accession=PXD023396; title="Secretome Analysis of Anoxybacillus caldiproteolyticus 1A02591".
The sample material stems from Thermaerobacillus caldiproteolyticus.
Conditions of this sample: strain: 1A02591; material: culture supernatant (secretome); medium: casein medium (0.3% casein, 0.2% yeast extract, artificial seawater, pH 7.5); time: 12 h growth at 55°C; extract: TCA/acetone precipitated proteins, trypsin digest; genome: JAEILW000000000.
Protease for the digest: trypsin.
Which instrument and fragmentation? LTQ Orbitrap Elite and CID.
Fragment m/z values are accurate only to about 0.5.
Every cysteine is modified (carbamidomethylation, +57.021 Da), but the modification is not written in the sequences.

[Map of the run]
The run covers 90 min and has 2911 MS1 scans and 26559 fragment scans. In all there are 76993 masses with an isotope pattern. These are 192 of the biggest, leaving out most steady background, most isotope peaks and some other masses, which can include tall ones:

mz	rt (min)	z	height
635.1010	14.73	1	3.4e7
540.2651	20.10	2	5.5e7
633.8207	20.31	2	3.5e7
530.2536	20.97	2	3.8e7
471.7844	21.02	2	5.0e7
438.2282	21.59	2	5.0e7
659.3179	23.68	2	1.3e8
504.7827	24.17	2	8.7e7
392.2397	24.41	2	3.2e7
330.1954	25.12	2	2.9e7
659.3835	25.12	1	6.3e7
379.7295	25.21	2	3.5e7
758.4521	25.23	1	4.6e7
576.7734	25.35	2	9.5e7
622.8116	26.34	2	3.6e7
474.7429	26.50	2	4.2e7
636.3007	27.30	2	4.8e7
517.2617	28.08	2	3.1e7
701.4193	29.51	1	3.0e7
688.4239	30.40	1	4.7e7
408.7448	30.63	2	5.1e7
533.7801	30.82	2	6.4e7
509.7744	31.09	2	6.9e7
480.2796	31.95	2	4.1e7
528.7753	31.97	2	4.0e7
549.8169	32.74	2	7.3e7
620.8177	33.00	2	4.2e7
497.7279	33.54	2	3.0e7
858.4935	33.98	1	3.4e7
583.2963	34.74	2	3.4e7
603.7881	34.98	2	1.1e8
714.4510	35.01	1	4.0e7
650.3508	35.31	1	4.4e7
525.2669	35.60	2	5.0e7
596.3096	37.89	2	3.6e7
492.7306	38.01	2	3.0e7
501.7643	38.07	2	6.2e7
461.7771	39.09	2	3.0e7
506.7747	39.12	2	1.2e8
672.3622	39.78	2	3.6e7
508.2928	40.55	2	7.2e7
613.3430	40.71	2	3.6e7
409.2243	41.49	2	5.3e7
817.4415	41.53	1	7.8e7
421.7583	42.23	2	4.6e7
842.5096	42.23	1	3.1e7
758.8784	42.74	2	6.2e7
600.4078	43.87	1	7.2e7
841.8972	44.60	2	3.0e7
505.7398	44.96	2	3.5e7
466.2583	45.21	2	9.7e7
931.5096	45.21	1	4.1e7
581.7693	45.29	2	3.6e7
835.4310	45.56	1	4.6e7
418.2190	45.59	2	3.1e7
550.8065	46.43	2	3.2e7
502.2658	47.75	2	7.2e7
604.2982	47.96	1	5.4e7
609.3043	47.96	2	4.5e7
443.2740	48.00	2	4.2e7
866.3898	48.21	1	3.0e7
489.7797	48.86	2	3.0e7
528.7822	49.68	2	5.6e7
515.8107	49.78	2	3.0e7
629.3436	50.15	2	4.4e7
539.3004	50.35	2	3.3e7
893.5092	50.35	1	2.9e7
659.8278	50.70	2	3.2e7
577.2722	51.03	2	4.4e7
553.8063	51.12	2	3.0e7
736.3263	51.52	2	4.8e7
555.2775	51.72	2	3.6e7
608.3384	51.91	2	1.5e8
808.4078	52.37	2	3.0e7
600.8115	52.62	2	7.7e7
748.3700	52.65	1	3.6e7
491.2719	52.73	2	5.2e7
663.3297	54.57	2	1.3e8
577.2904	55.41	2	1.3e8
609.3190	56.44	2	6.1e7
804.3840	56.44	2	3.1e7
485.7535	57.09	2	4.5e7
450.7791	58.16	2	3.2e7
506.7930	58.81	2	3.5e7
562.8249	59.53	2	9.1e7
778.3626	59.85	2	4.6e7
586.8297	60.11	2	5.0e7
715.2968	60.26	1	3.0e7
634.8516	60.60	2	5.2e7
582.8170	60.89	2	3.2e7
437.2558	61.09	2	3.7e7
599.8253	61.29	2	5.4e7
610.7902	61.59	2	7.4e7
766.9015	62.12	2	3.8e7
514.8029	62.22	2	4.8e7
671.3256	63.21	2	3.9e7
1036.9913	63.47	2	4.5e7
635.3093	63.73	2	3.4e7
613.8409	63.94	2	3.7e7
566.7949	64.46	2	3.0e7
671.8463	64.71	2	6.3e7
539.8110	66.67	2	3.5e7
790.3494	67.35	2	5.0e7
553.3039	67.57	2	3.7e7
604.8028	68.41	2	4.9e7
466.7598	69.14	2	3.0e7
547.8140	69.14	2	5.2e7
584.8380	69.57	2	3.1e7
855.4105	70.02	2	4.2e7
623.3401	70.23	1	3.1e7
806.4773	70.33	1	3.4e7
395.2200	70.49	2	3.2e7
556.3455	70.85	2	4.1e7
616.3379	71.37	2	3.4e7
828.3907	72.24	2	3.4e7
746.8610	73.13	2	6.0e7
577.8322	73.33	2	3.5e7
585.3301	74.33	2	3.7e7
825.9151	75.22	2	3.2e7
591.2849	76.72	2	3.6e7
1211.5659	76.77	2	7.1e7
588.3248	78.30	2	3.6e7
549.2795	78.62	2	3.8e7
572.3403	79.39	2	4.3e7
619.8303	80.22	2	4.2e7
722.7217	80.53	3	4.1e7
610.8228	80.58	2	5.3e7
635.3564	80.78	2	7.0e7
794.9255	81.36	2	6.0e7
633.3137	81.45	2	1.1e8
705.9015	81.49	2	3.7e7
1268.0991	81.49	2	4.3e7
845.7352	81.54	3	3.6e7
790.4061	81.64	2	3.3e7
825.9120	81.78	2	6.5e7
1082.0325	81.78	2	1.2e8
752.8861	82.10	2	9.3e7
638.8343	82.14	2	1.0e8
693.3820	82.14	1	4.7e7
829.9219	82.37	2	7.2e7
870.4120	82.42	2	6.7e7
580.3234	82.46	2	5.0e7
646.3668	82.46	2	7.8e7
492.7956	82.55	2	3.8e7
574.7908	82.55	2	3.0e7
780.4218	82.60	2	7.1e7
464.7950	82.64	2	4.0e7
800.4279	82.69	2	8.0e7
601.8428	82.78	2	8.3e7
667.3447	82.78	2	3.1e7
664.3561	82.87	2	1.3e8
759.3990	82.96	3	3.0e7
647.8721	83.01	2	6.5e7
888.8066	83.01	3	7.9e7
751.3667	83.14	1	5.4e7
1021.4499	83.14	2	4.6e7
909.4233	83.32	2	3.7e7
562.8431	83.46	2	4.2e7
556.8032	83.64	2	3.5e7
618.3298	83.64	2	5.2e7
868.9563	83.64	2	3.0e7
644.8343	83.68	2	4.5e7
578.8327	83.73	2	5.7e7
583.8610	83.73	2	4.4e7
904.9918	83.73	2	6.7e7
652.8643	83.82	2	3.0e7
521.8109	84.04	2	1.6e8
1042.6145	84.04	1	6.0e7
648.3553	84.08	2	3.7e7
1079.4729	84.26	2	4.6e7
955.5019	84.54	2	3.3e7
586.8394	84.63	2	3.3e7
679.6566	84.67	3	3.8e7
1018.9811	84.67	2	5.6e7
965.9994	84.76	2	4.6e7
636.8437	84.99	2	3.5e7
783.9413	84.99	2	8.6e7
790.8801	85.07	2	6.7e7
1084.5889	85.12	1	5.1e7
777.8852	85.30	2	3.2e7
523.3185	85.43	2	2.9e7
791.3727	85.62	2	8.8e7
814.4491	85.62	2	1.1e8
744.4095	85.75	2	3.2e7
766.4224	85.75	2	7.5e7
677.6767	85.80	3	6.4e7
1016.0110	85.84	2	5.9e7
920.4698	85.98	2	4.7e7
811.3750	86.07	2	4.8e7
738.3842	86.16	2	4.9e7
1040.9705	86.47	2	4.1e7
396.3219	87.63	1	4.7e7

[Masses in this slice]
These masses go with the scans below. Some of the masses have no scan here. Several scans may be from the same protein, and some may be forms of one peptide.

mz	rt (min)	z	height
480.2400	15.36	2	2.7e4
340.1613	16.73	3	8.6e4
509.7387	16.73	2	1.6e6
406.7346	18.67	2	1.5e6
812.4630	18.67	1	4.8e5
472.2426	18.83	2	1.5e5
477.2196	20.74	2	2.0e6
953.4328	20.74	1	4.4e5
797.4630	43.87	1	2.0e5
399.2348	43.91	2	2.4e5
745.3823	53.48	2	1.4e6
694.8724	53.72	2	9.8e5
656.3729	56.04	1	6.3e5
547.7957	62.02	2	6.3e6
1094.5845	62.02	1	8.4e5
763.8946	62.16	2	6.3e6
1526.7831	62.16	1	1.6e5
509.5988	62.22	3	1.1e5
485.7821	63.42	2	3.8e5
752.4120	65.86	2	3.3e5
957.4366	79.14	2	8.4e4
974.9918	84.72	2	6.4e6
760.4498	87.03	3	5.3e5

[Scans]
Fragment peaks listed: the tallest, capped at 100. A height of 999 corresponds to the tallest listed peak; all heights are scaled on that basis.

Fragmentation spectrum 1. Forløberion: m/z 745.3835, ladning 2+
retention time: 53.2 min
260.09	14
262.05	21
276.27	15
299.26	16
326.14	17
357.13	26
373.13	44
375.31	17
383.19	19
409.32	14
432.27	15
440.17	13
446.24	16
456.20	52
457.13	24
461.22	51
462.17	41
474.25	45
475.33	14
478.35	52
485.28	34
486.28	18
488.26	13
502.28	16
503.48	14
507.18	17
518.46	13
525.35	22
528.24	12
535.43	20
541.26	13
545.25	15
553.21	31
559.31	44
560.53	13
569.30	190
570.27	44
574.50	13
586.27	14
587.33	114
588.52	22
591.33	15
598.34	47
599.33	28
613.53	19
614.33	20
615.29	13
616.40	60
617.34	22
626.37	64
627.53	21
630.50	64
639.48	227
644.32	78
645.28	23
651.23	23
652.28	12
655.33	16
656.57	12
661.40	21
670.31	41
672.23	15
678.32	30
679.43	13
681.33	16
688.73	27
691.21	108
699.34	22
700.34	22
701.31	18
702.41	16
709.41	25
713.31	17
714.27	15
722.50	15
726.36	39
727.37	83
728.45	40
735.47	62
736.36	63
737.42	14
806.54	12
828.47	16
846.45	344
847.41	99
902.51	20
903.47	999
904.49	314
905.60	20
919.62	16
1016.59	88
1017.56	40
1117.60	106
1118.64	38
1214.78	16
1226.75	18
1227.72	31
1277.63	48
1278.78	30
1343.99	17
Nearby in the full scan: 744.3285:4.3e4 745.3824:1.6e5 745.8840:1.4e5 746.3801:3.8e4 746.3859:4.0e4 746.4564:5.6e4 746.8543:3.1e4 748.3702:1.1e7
Possible identities:
#1 IVCTIGPASESVEK - 99%
Source protein: Pyruvate kinase (HNR31_000541, A0A7W0BZ60, Thermaerobacillus caldiproteolyticus)
Matched peaks: 678.32 -> y6; 846.45 -> y8 +PA; 903.47 -> y9 +G; 1016.59 -> y10 +I; 1117.60 -> y11 +T; 1277.63 -> y12 +C; 639.48 -> y12++; 373.13 -> b3 +IVC; 474.25 -> b4 +T; 587.33 -> b5 +I; 644.32 -> b6 +G; 661.40 -> y6-NH3; 456.20 -> b4-H2O; 569.30 -> b5-H2O; 626.37 -> b6-H2O; 616.40 -> a6; 736.36 -> parent-H2O++; 475.33 -> b4 isotope; 570.27 -> b5-H2O isotope; 588.52 -> b5 isotope; 627.53 -> b6-H2O isotope; 645.28 -> b6 isotope; 679.43 -> y6 isotope; 847.41 -> y8 isotope; 904.49 -> y9 isotope; 1017.56 -> y10 isotope; 1118.64 -> y11 isotope; 1278.78 -> y12 isotope

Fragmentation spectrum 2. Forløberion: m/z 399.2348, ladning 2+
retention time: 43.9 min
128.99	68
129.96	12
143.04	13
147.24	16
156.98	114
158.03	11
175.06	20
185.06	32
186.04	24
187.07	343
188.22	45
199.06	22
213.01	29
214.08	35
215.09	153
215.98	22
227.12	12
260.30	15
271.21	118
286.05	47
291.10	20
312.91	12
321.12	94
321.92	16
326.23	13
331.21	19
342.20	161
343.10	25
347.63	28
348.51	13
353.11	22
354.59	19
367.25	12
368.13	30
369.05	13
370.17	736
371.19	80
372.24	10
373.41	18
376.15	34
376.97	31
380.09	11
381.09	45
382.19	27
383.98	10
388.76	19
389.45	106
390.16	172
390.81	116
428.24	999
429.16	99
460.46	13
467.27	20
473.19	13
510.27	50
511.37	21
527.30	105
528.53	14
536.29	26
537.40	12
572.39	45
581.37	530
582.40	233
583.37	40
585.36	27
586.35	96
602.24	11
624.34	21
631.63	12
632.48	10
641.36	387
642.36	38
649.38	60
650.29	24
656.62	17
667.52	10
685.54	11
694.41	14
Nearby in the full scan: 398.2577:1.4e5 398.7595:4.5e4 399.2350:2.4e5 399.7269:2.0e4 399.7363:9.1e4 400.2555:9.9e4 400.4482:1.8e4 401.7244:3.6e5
Possible identities:
#1 GVNVPGVR - 90%
Source protein: Pyruvate kinase (HNR31_000541, A0A7W0BZ60, Thermaerobacillus caldiproteolyticus)
Matched peaks: 175.06 -> y1 +R; 428.24 -> y4 +PGV; 215.09 -> y4++; 527.30 -> y5 +V; 641.36 -> y6 +N; 321.12 -> y6++; 156.98 -> b2 +GV; 271.21 -> b3 +N; 370.17 -> b4 +V; 510.27 -> y5-NH3; 624.34 -> y6-NH3; 353.11 -> b4-NH3; 128.99 -> a2; 342.20 -> a4; 390.16 -> parent-H2O++; 371.19 -> b4 isotope; 429.16 -> y4 isotope; 511.37 -> y5-NH3 isotope; 642.36 -> y6 isotope

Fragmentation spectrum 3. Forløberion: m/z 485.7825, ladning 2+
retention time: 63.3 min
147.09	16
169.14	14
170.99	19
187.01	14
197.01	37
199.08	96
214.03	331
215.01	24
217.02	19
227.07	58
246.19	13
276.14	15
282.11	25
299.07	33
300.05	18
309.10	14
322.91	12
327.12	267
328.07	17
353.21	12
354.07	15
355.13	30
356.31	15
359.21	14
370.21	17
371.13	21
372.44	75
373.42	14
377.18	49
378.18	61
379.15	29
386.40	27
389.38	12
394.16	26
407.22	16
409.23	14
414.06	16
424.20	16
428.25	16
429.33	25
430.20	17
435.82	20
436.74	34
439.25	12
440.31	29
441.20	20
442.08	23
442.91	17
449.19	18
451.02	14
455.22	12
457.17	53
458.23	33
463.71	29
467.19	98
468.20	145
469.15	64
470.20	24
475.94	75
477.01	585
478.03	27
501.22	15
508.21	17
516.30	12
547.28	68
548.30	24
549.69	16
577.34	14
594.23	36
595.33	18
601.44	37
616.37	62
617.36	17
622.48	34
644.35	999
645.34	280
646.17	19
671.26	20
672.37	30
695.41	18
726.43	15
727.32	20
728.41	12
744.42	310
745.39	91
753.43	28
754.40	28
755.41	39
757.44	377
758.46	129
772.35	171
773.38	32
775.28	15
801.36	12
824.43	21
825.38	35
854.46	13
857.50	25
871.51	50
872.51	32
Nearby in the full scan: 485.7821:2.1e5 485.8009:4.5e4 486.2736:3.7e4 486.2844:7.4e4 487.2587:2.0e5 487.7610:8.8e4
Possible identities:
#1 VNLPGITEK - 99%
Source protein: Pyruvate kinase (HNR31_000541, A0A7W0BZ60, Thermaerobacillus caldiproteolyticus)
Matched peaks: 377.18 -> y3 +TEK; 547.28 -> y5 +GI; 644.35 -> y6 +P; 757.44 -> y7 +L; 871.51 -> y8 +N; 214.03 -> b2 +VN; 327.12 -> b3 +L; 824.43 -> b8; 197.01 -> b2-NH3; 477.01 -> parent-H2O++; 548.30 -> y5 isotope; 645.34 -> y6 isotope; 758.46 -> y7 isotope; 872.51 -> y8 isotope

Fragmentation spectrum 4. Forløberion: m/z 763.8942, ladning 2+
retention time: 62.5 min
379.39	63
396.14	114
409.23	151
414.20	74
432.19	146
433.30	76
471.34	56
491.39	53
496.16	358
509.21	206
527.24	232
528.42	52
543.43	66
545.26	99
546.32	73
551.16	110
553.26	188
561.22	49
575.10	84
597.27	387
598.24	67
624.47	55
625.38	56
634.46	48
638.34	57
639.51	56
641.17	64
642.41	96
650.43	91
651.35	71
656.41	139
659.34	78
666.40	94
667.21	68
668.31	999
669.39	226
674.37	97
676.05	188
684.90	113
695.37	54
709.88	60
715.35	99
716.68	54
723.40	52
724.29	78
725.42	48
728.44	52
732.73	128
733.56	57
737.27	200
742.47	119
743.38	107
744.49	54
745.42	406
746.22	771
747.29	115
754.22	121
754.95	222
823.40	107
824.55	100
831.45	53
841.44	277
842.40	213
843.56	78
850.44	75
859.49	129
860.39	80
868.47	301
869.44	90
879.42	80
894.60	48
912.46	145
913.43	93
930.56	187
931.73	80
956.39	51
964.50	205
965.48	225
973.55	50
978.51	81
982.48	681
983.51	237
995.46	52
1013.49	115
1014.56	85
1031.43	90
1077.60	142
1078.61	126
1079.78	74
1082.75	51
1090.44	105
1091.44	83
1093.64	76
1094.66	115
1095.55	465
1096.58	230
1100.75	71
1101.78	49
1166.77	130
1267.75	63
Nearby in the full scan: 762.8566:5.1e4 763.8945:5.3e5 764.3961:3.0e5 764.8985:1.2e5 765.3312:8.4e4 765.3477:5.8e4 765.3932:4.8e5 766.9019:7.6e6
Possible identities:
#1 GTTTALNTVATSYAR - 99%
Source protein: Cysteine desulfurase (HNR31_002444, A0A7V9Z800, Thermaerobacillus caldiproteolyticus)
Matched peaks: 409.23 -> y3 +YAR; 496.16 -> y4 +S; 597.27 -> y5 +T; 668.31 -> y6 +A; 868.47 -> y8 +TV; 982.48 -> y9 +N; 1095.55 -> y10 +L; 1267.75 -> y12 +TA; 634.46 -> y12++; 684.90 -> y13++ +T; 432.19 -> b5; 545.26 -> b6 +L; 659.34 -> b7 +N; 859.49 -> b9 +TV; 930.56 -> b10 +A; 1031.43 -> b11 +T; 850.44 -> y8-H2O; 964.50 -> y9-H2O; 965.48 -> y9-NH3; 1077.60 -> y10-H2O; 414.20 -> b5-H2O; 527.24 -> b6-H2O; 841.44 -> b9-H2O; 912.46 -> b10-H2O; 1013.49 -> b11-H2O; 831.45 -> a9; 754.95 -> parent-H2O++; 528.42 -> b6-H2O isotope; 598.24 -> y5 isotope; 669.39 -> y6 isotope; 860.39 -> b9 isotope; 869.44 -> y8 isotope; 931.73 -> b10 isotope; 983.51 -> y9 isotope; 1014.56 -> b11-H2O isotope; 1096.58 -> y10 isotope

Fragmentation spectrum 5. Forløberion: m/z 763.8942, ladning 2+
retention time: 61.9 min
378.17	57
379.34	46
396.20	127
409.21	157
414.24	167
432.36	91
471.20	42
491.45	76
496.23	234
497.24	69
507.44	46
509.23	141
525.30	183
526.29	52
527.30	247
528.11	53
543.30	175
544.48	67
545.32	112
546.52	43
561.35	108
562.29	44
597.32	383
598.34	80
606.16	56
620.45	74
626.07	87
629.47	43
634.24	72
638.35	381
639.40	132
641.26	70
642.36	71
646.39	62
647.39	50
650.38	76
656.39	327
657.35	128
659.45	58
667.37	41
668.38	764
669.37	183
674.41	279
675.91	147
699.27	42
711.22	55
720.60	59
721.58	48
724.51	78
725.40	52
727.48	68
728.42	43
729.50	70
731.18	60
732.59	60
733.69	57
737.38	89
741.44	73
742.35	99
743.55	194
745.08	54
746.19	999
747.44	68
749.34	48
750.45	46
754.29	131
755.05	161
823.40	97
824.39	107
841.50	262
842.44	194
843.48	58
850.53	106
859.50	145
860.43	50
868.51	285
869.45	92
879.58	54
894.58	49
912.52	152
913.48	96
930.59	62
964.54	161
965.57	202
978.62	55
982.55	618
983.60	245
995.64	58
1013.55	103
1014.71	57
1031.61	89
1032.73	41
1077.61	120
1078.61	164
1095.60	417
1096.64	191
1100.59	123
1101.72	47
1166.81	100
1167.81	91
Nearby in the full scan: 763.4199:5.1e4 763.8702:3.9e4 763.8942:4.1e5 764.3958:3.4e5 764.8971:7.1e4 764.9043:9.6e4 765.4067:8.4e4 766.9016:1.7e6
Same precursor as scan 4. Recurring here: that scan's b11, y3, y4, y5, y6, y8, y9 and y10.
Possible identities:
#1 GTTTALNTVATSYAR - 99%
Source protein: Cysteine desulfurase (HNR31_002444, A0A7V9Z800, Thermaerobacillus caldiproteolyticus)
Matched peaks: 409.21 -> y3 +YAR; 496.23 -> y4 +S; 597.32 -> y5 +T; 668.38 -> y6 +A; 868.51 -> y8 +TV; 982.55 -> y9 +N; 1095.60 -> y10 +L; 432.36 -> b5; 545.32 -> b6 +L; 659.45 -> b7 +N; 859.50 -> b9 +TV; 930.59 -> b10 +A; 1031.61 -> b11 +T; 650.38 -> y6-H2O; 749.34 -> y7-H2O; 964.54 -> y9-H2O; 1077.61 -> y10-H2O; 1078.61 -> y10-NH3; 414.24 -> b5-H2O; 527.30 -> b6-H2O; 641.26 -> b7-H2O; 642.36 -> b7-NH3; 742.35 -> b8-H2O; 841.50 -> b9-H2O; 912.52 -> b10-H2O; 1013.55 -> b11-H2O; 1100.59 -> b12-H2O; 755.05 -> parent-H2O++; 497.24 -> y4 isotope; 528.11 -> b6-H2O isotope; 598.34 -> y5 isotope; 669.37 -> y6 isotope; 860.43 -> b9 isotope; 869.45 -> y8 isotope; 983.60 -> y9 isotope; 1014.71 -> b11-H2O isotope; 1032.73 -> b11 isotope; 1096.64 -> y10 isotope; 1101.72 -> b12-H2O isotope

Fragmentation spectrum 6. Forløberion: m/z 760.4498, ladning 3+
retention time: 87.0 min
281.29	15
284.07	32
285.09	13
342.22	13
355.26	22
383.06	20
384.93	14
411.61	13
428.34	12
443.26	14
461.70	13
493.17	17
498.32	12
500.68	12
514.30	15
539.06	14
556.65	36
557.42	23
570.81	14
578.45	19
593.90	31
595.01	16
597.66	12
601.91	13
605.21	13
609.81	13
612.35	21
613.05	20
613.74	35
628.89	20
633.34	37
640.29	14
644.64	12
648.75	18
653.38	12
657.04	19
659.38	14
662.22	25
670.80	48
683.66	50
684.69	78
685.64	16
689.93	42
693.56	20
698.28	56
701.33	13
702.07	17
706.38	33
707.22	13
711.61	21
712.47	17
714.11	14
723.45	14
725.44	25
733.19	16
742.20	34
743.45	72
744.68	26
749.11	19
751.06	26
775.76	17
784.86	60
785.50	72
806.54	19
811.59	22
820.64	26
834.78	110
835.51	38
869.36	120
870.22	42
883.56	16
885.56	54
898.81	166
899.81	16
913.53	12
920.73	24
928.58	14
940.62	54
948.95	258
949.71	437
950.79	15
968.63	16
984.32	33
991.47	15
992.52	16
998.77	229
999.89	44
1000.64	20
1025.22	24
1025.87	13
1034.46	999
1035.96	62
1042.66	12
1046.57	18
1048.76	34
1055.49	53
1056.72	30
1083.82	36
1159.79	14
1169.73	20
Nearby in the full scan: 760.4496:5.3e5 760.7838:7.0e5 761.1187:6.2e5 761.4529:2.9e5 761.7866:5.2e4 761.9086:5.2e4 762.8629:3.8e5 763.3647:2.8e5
Possible identities:
#1 IVAVTQVSNVLGTINPVKDIAK - 90%
Source protein: Cysteine desulfurase (HNR31_002444, A0A7V9Z800, Thermaerobacillus caldiproteolyticus)
Matched peaks: 784.86 -> y15++; 834.78 -> y16++ +V; 898.81 -> y17++ +Q; 948.95 -> y18++ +T; 998.77 -> y19++ +V; 1034.46 -> y20++ +A; 1083.82 -> y21++ +V; 284.07 -> b3 +IVA; 612.35 -> b6 +VTQ; 711.61 -> b7 +V

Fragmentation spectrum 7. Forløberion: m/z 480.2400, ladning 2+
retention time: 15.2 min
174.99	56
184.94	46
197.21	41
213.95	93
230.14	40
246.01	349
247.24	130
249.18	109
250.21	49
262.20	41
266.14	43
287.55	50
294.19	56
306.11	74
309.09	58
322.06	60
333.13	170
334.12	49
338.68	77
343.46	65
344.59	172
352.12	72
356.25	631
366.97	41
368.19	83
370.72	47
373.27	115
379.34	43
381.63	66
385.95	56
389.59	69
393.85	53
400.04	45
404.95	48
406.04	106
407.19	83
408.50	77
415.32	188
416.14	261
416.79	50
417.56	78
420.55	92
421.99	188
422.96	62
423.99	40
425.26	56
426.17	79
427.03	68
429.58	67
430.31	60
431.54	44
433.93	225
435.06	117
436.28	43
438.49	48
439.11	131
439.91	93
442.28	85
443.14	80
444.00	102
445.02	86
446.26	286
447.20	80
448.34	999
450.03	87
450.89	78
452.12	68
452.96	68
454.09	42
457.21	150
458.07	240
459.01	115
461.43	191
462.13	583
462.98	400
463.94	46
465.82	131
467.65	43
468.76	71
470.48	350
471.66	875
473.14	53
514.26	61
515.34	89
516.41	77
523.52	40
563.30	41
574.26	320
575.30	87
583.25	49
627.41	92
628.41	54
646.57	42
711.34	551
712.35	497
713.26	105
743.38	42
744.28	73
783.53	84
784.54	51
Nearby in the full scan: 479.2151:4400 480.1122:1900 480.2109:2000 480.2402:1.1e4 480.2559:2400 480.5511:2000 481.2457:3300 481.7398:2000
Possible identities:
#1 TM[+15.9949]HQIASR - 99%
Source protein: Pyruvate kinase (HNR31_000541, A0A7W0BZ60, Thermaerobacillus caldiproteolyticus)
Matched peaks: 174.99 -> y1 +R; 262.20 -> y2 +S; 333.13 -> y3 +A; 446.26 -> y4 +I; 574.26 -> y5 +Q; 711.34 -> y6 +H; 356.25 -> y6++; 249.18 -> b2 +TM[+15.9949]; 514.26 -> b4 +HQ; 627.41 -> b5 +I; 368.19 -> b3-H2O; 471.66 -> parent-H2O++; 447.20 -> y4 isotope; 575.30 -> y5 isotope

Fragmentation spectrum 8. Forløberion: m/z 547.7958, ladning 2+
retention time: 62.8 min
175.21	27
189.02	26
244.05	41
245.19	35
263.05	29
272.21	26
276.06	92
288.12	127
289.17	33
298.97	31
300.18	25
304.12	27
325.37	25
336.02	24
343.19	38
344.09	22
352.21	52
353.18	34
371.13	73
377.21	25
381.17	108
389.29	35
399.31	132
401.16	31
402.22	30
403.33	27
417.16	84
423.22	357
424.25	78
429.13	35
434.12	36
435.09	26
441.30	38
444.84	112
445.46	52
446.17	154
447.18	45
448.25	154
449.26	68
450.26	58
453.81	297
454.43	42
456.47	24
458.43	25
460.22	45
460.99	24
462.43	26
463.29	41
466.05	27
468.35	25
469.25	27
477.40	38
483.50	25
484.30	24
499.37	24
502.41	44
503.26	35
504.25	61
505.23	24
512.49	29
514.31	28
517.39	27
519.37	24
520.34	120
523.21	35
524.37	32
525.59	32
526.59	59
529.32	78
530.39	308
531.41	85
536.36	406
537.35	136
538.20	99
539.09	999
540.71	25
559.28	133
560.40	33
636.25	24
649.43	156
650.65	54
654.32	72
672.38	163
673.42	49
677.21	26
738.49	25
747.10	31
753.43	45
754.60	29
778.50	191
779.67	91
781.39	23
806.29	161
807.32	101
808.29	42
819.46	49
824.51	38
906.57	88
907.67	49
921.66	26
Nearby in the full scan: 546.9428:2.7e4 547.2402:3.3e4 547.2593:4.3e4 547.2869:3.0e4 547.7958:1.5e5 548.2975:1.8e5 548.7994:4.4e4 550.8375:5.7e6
Possible identities:
#1 STQEIIFTR - 99%
Source protein: Cysteine desulfurase (HNR31_002444, A0A7V9Z800, Thermaerobacillus caldiproteolyticus)
Matched peaks: 175.21 -> y1 +R; 276.06 -> y2 +T; 423.22 -> y3 +F; 536.36 -> y4 +I; 649.43 -> y5 +I; 778.50 -> y6 +E; 906.57 -> y7 +Q; 453.81 -> y7++; 189.02 -> b2 +ST; 446.17 -> b4 +QE; 559.28 -> b5 +I; 672.38 -> b6 +I; 819.46 -> b7 +F; 444.84 -> y7-H2O++; 654.32 -> b6-H2O; 539.09 -> parent-H2O++; 424.25 -> y3 isotope; 447.18 -> b4 isotope; 537.35 -> y4 isotope; 560.40 -> b5 isotope; 673.42 -> b6 isotope; 779.67 -> y6 isotope; 907.67 -> y7 isotope

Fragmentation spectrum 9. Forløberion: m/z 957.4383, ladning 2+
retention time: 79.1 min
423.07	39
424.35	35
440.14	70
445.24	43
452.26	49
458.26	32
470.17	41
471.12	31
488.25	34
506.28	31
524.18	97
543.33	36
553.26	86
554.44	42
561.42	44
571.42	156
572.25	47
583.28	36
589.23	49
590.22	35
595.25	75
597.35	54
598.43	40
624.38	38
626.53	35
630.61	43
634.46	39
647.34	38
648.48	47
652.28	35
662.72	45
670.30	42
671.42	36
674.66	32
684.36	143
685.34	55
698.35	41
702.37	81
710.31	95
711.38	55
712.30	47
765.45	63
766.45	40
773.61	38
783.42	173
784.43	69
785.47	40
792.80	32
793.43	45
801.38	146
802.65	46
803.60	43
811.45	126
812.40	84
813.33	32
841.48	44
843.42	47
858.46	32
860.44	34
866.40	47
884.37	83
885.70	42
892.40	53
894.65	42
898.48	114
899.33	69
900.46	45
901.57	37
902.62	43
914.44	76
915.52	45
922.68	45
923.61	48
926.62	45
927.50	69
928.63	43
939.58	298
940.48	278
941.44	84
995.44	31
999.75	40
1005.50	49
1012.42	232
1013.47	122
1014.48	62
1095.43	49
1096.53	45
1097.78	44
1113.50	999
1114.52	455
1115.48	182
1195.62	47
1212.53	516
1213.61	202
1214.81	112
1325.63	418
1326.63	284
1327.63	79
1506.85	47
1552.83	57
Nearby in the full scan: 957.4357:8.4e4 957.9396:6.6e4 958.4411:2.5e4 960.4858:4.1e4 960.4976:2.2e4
Possible identities:
#1 MTEGGILVTNSTDADMMK - 99%
Source protein: Pyruvate kinase (HNR31_000541, A0A7W0BZ60, Thermaerobacillus caldiproteolyticus)
Matched peaks: 524.18 -> y4; 595.25 -> y5 +A; 710.31 -> y6 +D; 811.45 -> y7 +T; 898.48 -> y8 +S; 1012.42 -> y9 +N; 1113.50 -> y10 +T; 1212.53 -> y11 +V; 1325.63 -> y12 +L; 1552.83 -> y15 +GGI; 589.23 -> b6; 702.37 -> b7 +L; 801.38 -> b8 +V; 902.62 -> b9 +T; 506.28 -> y4-H2O; 793.43 -> y7-H2O; 995.44 -> y9-NH3; 1095.43 -> y10-H2O; 458.26 -> b5-H2O; 684.36 -> b7-H2O; 783.42 -> b8-H2O; 884.37 -> b9-H2O; 711.38 -> y6 isotope; 812.40 -> y7 isotope; 899.33 -> y8 isotope; 1013.47 -> y9 isotope; 1114.52 -> y10 isotope; 1213.61 -> y11 isotope; 1326.63 -> y12 isotope

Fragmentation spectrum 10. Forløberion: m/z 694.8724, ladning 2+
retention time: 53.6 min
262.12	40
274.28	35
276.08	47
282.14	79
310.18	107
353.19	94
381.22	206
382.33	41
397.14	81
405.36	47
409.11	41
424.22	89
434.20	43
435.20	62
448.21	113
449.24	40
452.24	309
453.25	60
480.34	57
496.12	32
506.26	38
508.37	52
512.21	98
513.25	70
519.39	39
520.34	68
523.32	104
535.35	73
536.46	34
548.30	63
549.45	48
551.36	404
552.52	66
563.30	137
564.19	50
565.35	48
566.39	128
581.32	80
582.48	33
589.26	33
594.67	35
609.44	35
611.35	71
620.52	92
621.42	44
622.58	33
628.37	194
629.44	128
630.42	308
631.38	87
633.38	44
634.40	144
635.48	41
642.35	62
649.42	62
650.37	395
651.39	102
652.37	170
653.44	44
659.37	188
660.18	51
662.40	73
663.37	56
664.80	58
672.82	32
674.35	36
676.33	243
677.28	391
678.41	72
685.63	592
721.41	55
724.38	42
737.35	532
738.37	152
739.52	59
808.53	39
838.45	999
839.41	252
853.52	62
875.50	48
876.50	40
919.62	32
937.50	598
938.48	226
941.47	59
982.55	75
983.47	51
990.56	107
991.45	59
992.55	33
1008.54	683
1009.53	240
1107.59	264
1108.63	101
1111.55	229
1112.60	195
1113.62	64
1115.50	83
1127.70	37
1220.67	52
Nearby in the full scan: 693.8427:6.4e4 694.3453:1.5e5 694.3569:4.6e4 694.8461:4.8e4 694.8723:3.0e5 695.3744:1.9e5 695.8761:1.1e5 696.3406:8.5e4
Possible identities:
#1 APIVAVTSSDSVSR - 99%
Source protein: Pyruvate kinase (HNR31_000541, A0A7W0BZ60, Thermaerobacillus caldiproteolyticus)
Matched peaks: 262.12 -> y2 +SR; 448.21 -> y4 +SV; 563.30 -> y5 +D; 650.37 -> y6 +S; 737.35 -> y7 +S; 838.45 -> y8 +T; 937.50 -> y9 +V; 1008.54 -> y10 +A; 1107.59 -> y11 +V; 1220.67 -> y12 +I; 659.37 -> y13++ +P; 282.14 -> b3 +API; 381.22 -> b4 +V; 452.24 -> b5 +A; 551.36 -> b6 +V; 652.37 -> b7 +T; 941.47 -> b10 +SSD; 1127.70 -> b12 +SV; 633.38 -> y6-NH3; 990.56 -> y10-H2O; 434.20 -> b5-H2O; 634.40 -> b7-H2O; 721.41 -> b8-H2O; 808.53 -> b9-H2O; 353.19 -> a4; 424.22 -> a5; 523.32 -> a6; 685.63 -> parent-H2O++; 382.33 -> b4 isotope; 449.24 -> y4 isotope; 453.25 -> b5 isotope; 552.52 -> b6 isotope; 564.19 -> y5 isotope; 635.48 -> b7-H2O isotope; 651.39 -> y6 isotope; 653.44 -> b7 isotope; 738.37 -> y7 isotope; 839.41 -> y8 isotope; 938.48 -> y9 isotope; 1009.53 -> y10 isotope; 1108.63 -> y11 isotope

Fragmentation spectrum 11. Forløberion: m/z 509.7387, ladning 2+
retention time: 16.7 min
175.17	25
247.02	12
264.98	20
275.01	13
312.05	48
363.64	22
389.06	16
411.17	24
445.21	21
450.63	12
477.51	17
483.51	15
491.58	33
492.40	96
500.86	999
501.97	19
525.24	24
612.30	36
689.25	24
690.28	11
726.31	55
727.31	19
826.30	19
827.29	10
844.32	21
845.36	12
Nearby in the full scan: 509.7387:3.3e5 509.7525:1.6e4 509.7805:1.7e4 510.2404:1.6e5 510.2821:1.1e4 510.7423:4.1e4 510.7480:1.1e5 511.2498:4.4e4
Possible identities:
#1 EYNSNVHR - 99%
Source protein: Cysteine desulfurase (HNR31_002444, A0A7V9Z800, Thermaerobacillus caldiproteolyticus)
Matched peaks: 175.17 -> y1 +R; 312.05 -> y2 +H; 411.17 -> y3 +V; 525.24 -> y4 +N; 612.30 -> y5 +S; 726.31 -> y6 +N; 363.64 -> y6++; 445.21 -> y7++ +Y; 844.32 -> b7; 389.06 -> b3-H2O; 689.25 -> b6-H2O; 826.30 -> b7-H2O; 264.98 -> a2; 500.86 -> parent-H2O++; 727.31 -> y6 isotope; 845.36 -> b7 isotope

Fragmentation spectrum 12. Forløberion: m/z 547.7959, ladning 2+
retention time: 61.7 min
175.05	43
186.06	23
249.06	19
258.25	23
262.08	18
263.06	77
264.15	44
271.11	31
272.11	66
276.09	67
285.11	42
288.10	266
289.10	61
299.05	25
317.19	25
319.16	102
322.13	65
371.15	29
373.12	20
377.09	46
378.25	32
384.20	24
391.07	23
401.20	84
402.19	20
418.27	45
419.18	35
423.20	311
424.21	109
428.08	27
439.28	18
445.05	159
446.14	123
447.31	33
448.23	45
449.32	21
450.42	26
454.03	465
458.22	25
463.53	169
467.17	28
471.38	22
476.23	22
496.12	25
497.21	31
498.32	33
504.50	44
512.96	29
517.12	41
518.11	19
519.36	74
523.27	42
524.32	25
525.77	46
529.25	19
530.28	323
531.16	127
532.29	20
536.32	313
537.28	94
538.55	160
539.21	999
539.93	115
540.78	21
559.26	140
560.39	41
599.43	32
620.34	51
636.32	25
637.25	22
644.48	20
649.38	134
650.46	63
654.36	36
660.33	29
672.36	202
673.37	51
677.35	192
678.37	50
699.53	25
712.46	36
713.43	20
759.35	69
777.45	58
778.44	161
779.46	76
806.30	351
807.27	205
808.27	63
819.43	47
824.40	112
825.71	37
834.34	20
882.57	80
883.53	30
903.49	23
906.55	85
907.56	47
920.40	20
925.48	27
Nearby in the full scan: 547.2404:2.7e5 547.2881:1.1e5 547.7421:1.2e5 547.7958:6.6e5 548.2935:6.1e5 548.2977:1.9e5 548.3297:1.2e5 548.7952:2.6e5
The same precursor as scan 8. Shared peaks include scan 8's y1, y2, y3, y4, y5, y6, y7 and y7++.
Possible identities:
#1 STQEIIFTR - 99%
Source protein: Cysteine desulfurase (HNR31_002444, A0A7V9Z800, Thermaerobacillus caldiproteolyticus)
Matched peaks: 175.05 -> y1 +R; 276.09 -> y2 +T; 423.20 -> y3 +F; 536.32 -> y4 +I; 649.38 -> y5 +I; 778.44 -> y6 +E; 906.55 -> y7 +Q; 454.03 -> y7++; 317.19 -> b3 +STQ; 559.26 -> b5 +EI; 672.36 -> b6 +I; 819.43 -> b7 +F; 920.40 -> b8 +T; 299.05 -> b3-H2O; 654.36 -> b6-H2O; 903.49 -> b8-NH3; 539.21 -> parent-H2O++; 424.21 -> y3 isotope; 537.28 -> y4 isotope; 560.39 -> b5 isotope; 650.46 -> y5 isotope; 673.37 -> b6 isotope; 779.46 -> y6 isotope; 907.56 -> y7 isotope

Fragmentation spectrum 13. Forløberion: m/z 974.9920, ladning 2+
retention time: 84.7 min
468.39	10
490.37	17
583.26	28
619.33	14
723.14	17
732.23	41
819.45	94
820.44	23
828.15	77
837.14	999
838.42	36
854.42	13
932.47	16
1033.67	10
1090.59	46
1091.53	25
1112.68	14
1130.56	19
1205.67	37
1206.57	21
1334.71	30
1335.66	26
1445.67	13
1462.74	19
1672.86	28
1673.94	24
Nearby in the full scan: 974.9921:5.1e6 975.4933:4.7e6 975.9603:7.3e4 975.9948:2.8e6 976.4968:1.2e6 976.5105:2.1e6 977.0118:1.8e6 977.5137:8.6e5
Possible identities:
#1 YIPLQEDGTISLEDVEK - 99%
Source protein: Cysteine desulfurase (HNR31_002444, A0A7V9Z800, Thermaerobacillus caldiproteolyticus)
Matched peaks: 490.37 -> y4; 619.33 -> y5 +E; 819.45 -> y7 +SL; 1090.59 -> y10 +GTI; 1205.67 -> y11 +D; 1334.71 -> y12 +E; 1462.74 -> y13 +Q; 1672.86 -> y15 +PL; 837.14 -> y15++; 1130.56 -> b10; 1445.67 -> y13-NH3; 828.15 -> y15-H2O++; 1112.68 -> b10-H2O; 820.44 -> y7 isotope; 1091.53 -> y10 isotope; 1206.57 -> y11 isotope; 1335.66 -> y12 isotope

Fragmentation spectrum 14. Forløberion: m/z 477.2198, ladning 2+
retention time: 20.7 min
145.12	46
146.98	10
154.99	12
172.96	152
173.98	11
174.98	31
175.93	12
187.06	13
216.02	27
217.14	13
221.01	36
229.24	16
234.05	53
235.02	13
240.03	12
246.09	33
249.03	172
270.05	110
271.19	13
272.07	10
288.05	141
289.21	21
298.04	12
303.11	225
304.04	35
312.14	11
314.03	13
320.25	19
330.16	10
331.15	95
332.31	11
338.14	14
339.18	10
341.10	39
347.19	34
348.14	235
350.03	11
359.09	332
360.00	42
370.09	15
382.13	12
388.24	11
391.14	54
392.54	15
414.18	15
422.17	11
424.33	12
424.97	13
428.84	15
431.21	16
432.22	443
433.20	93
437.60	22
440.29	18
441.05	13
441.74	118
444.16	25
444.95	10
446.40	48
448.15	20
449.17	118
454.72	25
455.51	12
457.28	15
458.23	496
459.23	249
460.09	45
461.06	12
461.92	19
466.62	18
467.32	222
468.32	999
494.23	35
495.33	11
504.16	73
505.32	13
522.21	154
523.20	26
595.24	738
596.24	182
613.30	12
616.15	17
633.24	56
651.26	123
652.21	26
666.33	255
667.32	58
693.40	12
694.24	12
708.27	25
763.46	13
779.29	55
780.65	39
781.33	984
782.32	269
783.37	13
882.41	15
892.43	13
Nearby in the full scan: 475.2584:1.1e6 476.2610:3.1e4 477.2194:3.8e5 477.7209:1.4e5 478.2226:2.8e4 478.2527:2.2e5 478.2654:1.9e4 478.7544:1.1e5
Possible identities:
#1 ATDAYEGAR - 99%
Source protein: Cysteine desulfurase (HNR31_002444, A0A7V9Z800, Thermaerobacillus caldiproteolyticus)
Matched peaks: 174.98 -> y1 +R; 246.09 -> y2 +A; 303.11 -> y3 +G; 432.22 -> y4 +E; 595.24 -> y5 +Y; 666.33 -> y6 +A; 781.33 -> y7 +D; 391.14 -> y7++; 441.74 -> y8++ +T; 172.96 -> b2 +AT; 288.05 -> b3 +D; 359.09 -> b4 +A; 522.21 -> b5 +Y; 651.26 -> b6 +E; 708.27 -> b7 +G; 779.29 -> b8 +A; 270.05 -> b3-H2O; 341.10 -> b4-H2O; 504.16 -> b5-H2O; 633.24 -> b6-H2O; 145.12 -> a2; 331.15 -> a4; 494.23 -> a5; 468.32 -> parent-H2O++; 360.00 -> b4 isotope; 433.20 -> y4 isotope; 505.32 -> b5-H2O isotope; 523.20 -> b5 isotope; 596.24 -> y5 isotope; 652.21 -> b6 isotope; 667.32 -> y6 isotope; 782.32 -> y7 isotope

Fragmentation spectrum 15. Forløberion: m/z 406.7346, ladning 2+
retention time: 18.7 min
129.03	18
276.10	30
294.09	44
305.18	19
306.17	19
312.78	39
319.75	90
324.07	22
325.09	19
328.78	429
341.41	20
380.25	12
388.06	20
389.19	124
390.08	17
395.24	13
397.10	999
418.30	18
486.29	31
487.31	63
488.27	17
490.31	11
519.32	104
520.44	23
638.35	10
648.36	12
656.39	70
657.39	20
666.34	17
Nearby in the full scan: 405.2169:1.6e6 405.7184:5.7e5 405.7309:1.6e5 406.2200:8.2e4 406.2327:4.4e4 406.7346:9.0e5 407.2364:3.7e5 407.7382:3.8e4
Possible identities:
#1 GVHTLGTK - 99%
Source protein: Cysteine desulfurase (HNR31_002444, A0A7V9Z800, Thermaerobacillus caldiproteolyticus)
Matched peaks: 305.18 -> y3 +GTK; 519.32 -> y5 +TL; 656.39 -> y6 +H; 328.78 -> y6++; 294.09 -> b3 +GVH; 395.24 -> b4 +T; 666.34 -> b7 +LGT; 319.75 -> y6-H2O++; 276.10 -> b3-H2O; 520.44 -> y5 isotope; 657.39 -> y6 isotope

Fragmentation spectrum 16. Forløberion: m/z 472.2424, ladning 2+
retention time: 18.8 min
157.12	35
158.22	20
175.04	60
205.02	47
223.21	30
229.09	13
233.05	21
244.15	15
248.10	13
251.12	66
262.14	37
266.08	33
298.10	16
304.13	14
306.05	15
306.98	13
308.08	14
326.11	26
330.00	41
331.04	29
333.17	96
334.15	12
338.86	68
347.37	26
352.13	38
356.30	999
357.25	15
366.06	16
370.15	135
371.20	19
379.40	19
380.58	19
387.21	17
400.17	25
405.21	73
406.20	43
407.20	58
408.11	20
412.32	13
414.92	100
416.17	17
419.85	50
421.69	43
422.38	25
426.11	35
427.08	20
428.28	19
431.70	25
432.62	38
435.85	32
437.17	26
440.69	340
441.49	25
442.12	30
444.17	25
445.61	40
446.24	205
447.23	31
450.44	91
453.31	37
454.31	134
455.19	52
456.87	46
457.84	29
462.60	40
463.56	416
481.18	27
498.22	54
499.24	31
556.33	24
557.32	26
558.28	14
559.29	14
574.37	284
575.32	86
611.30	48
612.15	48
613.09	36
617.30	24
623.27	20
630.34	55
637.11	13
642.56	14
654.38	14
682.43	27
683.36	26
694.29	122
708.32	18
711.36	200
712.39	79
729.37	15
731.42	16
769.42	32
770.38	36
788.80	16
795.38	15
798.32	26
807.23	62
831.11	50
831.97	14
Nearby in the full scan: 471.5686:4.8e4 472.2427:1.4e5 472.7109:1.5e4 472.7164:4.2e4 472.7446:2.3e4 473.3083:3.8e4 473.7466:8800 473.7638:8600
Against scan 7, this peptide measures about 16.00 Da lighter. The peaks in common include that scan's y1, y2, y3, y4, y5, y6 and y6++. Shifted by that mass: that scan's b2 to 233.05, b4 to 498.22, b5 to 611.30.
Possible identities:
#1 TMHQIASR - 99%
Source protein: Pyruvate kinase (HNR31_000541, A0A7W0BZ60, Thermaerobacillus caldiproteolyticus)
Matched peaks: 175.04 -> y1 +R; 262.14 -> y2 +S; 333.17 -> y3 +A; 446.24 -> y4 +I; 574.37 -> y5 +Q; 711.36 -> y6 +H; 356.30 -> y6++; 233.05 -> b2 +TM; 370.15 -> b3 +H; 498.22 -> b4 +Q; 611.30 -> b5 +I; 769.42 -> b7 +AS; 157.12 -> y1-H2O; 556.33 -> y5-H2O; 557.32 -> y5-NH3; 694.29 -> y6-NH3; 352.13 -> b3-H2O; 481.18 -> b4-NH3; 205.02 -> a2; 463.56 -> parent-H2O++; 371.20 -> b3 isotope; 447.23 -> y4 isotope; 575.32 -> y5 isotope; 712.39 -> y6 isotope

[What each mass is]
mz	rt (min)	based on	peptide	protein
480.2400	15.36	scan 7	TM[+15.9949]HQIASR	Pyruvate kinase (A0A7W0BZ60)
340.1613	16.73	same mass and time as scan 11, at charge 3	EYNSNVHR	Cysteine desulfurase (A0A7V9Z800)
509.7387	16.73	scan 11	EYNSNVHR	Cysteine desulfurase (A0A7V9Z800)
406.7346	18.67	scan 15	GVHTLGTK	Cysteine desulfurase (A0A7V9Z800)
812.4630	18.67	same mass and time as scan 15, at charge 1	GVHTLGTK	Cysteine desulfurase (A0A7V9Z800)
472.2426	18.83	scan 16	TMHQIASR	Pyruvate kinase (A0A7W0BZ60)
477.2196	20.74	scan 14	ATDAYEGAR	Cysteine desulfurase (A0A7V9Z800)
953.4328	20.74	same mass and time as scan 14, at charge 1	ATDAYEGAR	Cysteine desulfurase (A0A7V9Z800)
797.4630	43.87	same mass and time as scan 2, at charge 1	GVNVPGVR	Pyruvate kinase (A0A7W0BZ60)
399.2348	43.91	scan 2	GVNVPGVR	Pyruvate kinase (A0A7W0BZ60)
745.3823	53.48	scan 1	IVCTIGPASESVEK	Pyruvate kinase (A0A7W0BZ60)
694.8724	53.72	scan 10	APIVAVTSSDSVSR	Pyruvate kinase (A0A7W0BZ60)
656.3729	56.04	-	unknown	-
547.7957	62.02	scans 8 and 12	STQEIIFTR	Cysteine desulfurase (A0A7V9Z800)
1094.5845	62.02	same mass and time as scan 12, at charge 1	STQEIIFTR	Cysteine desulfurase (A0A7V9Z800)
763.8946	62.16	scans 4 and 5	GTTTALNTVATSYAR	Cysteine desulfurase (A0A7V9Z800)
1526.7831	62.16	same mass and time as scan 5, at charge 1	GTTTALNTVATSYAR	Cysteine desulfurase (A0A7V9Z800)
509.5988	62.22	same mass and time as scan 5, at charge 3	GTTTALNTVATSYAR	Cysteine desulfurase (A0A7V9Z800)
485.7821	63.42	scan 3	VNLPGITEK	Pyruvate kinase (A0A7W0BZ60)
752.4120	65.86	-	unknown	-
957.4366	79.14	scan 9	MTEGGILVTNSTDADMMK	Pyruvate kinase (A0A7W0BZ60)
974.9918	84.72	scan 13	YIPLQEDGTISLEDVEK	Cysteine desulfurase (A0A7V9Z800)
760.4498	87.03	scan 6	IVAVTQVSNVLGTINPVKDIAK	Cysteine desulfurase (A0A7V9Z800)

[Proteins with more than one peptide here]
- Scans 1, 2, 3, 7, 9, 10 and 16: 6 peptides of Pyruvate kinase (HNR31_000541, A0A7W0BZ60, Thermaerobacillus caldiproteolyticus). These scans cover residues 6-19, 157-173, 327-334, 396-409 and 505-522 of its 586 residues.
- Scans 4, 5, 6, 8, 11, 12, 13, 14 and 15: 7 peptides of Cysteine desulfurase (HNR31_002444, A0A7V9Z800, Thermaerobacillus caldiproteolyticus). These scans cover residues 47-71, 82-105, 141-157 and 165-186 of its 406 residues.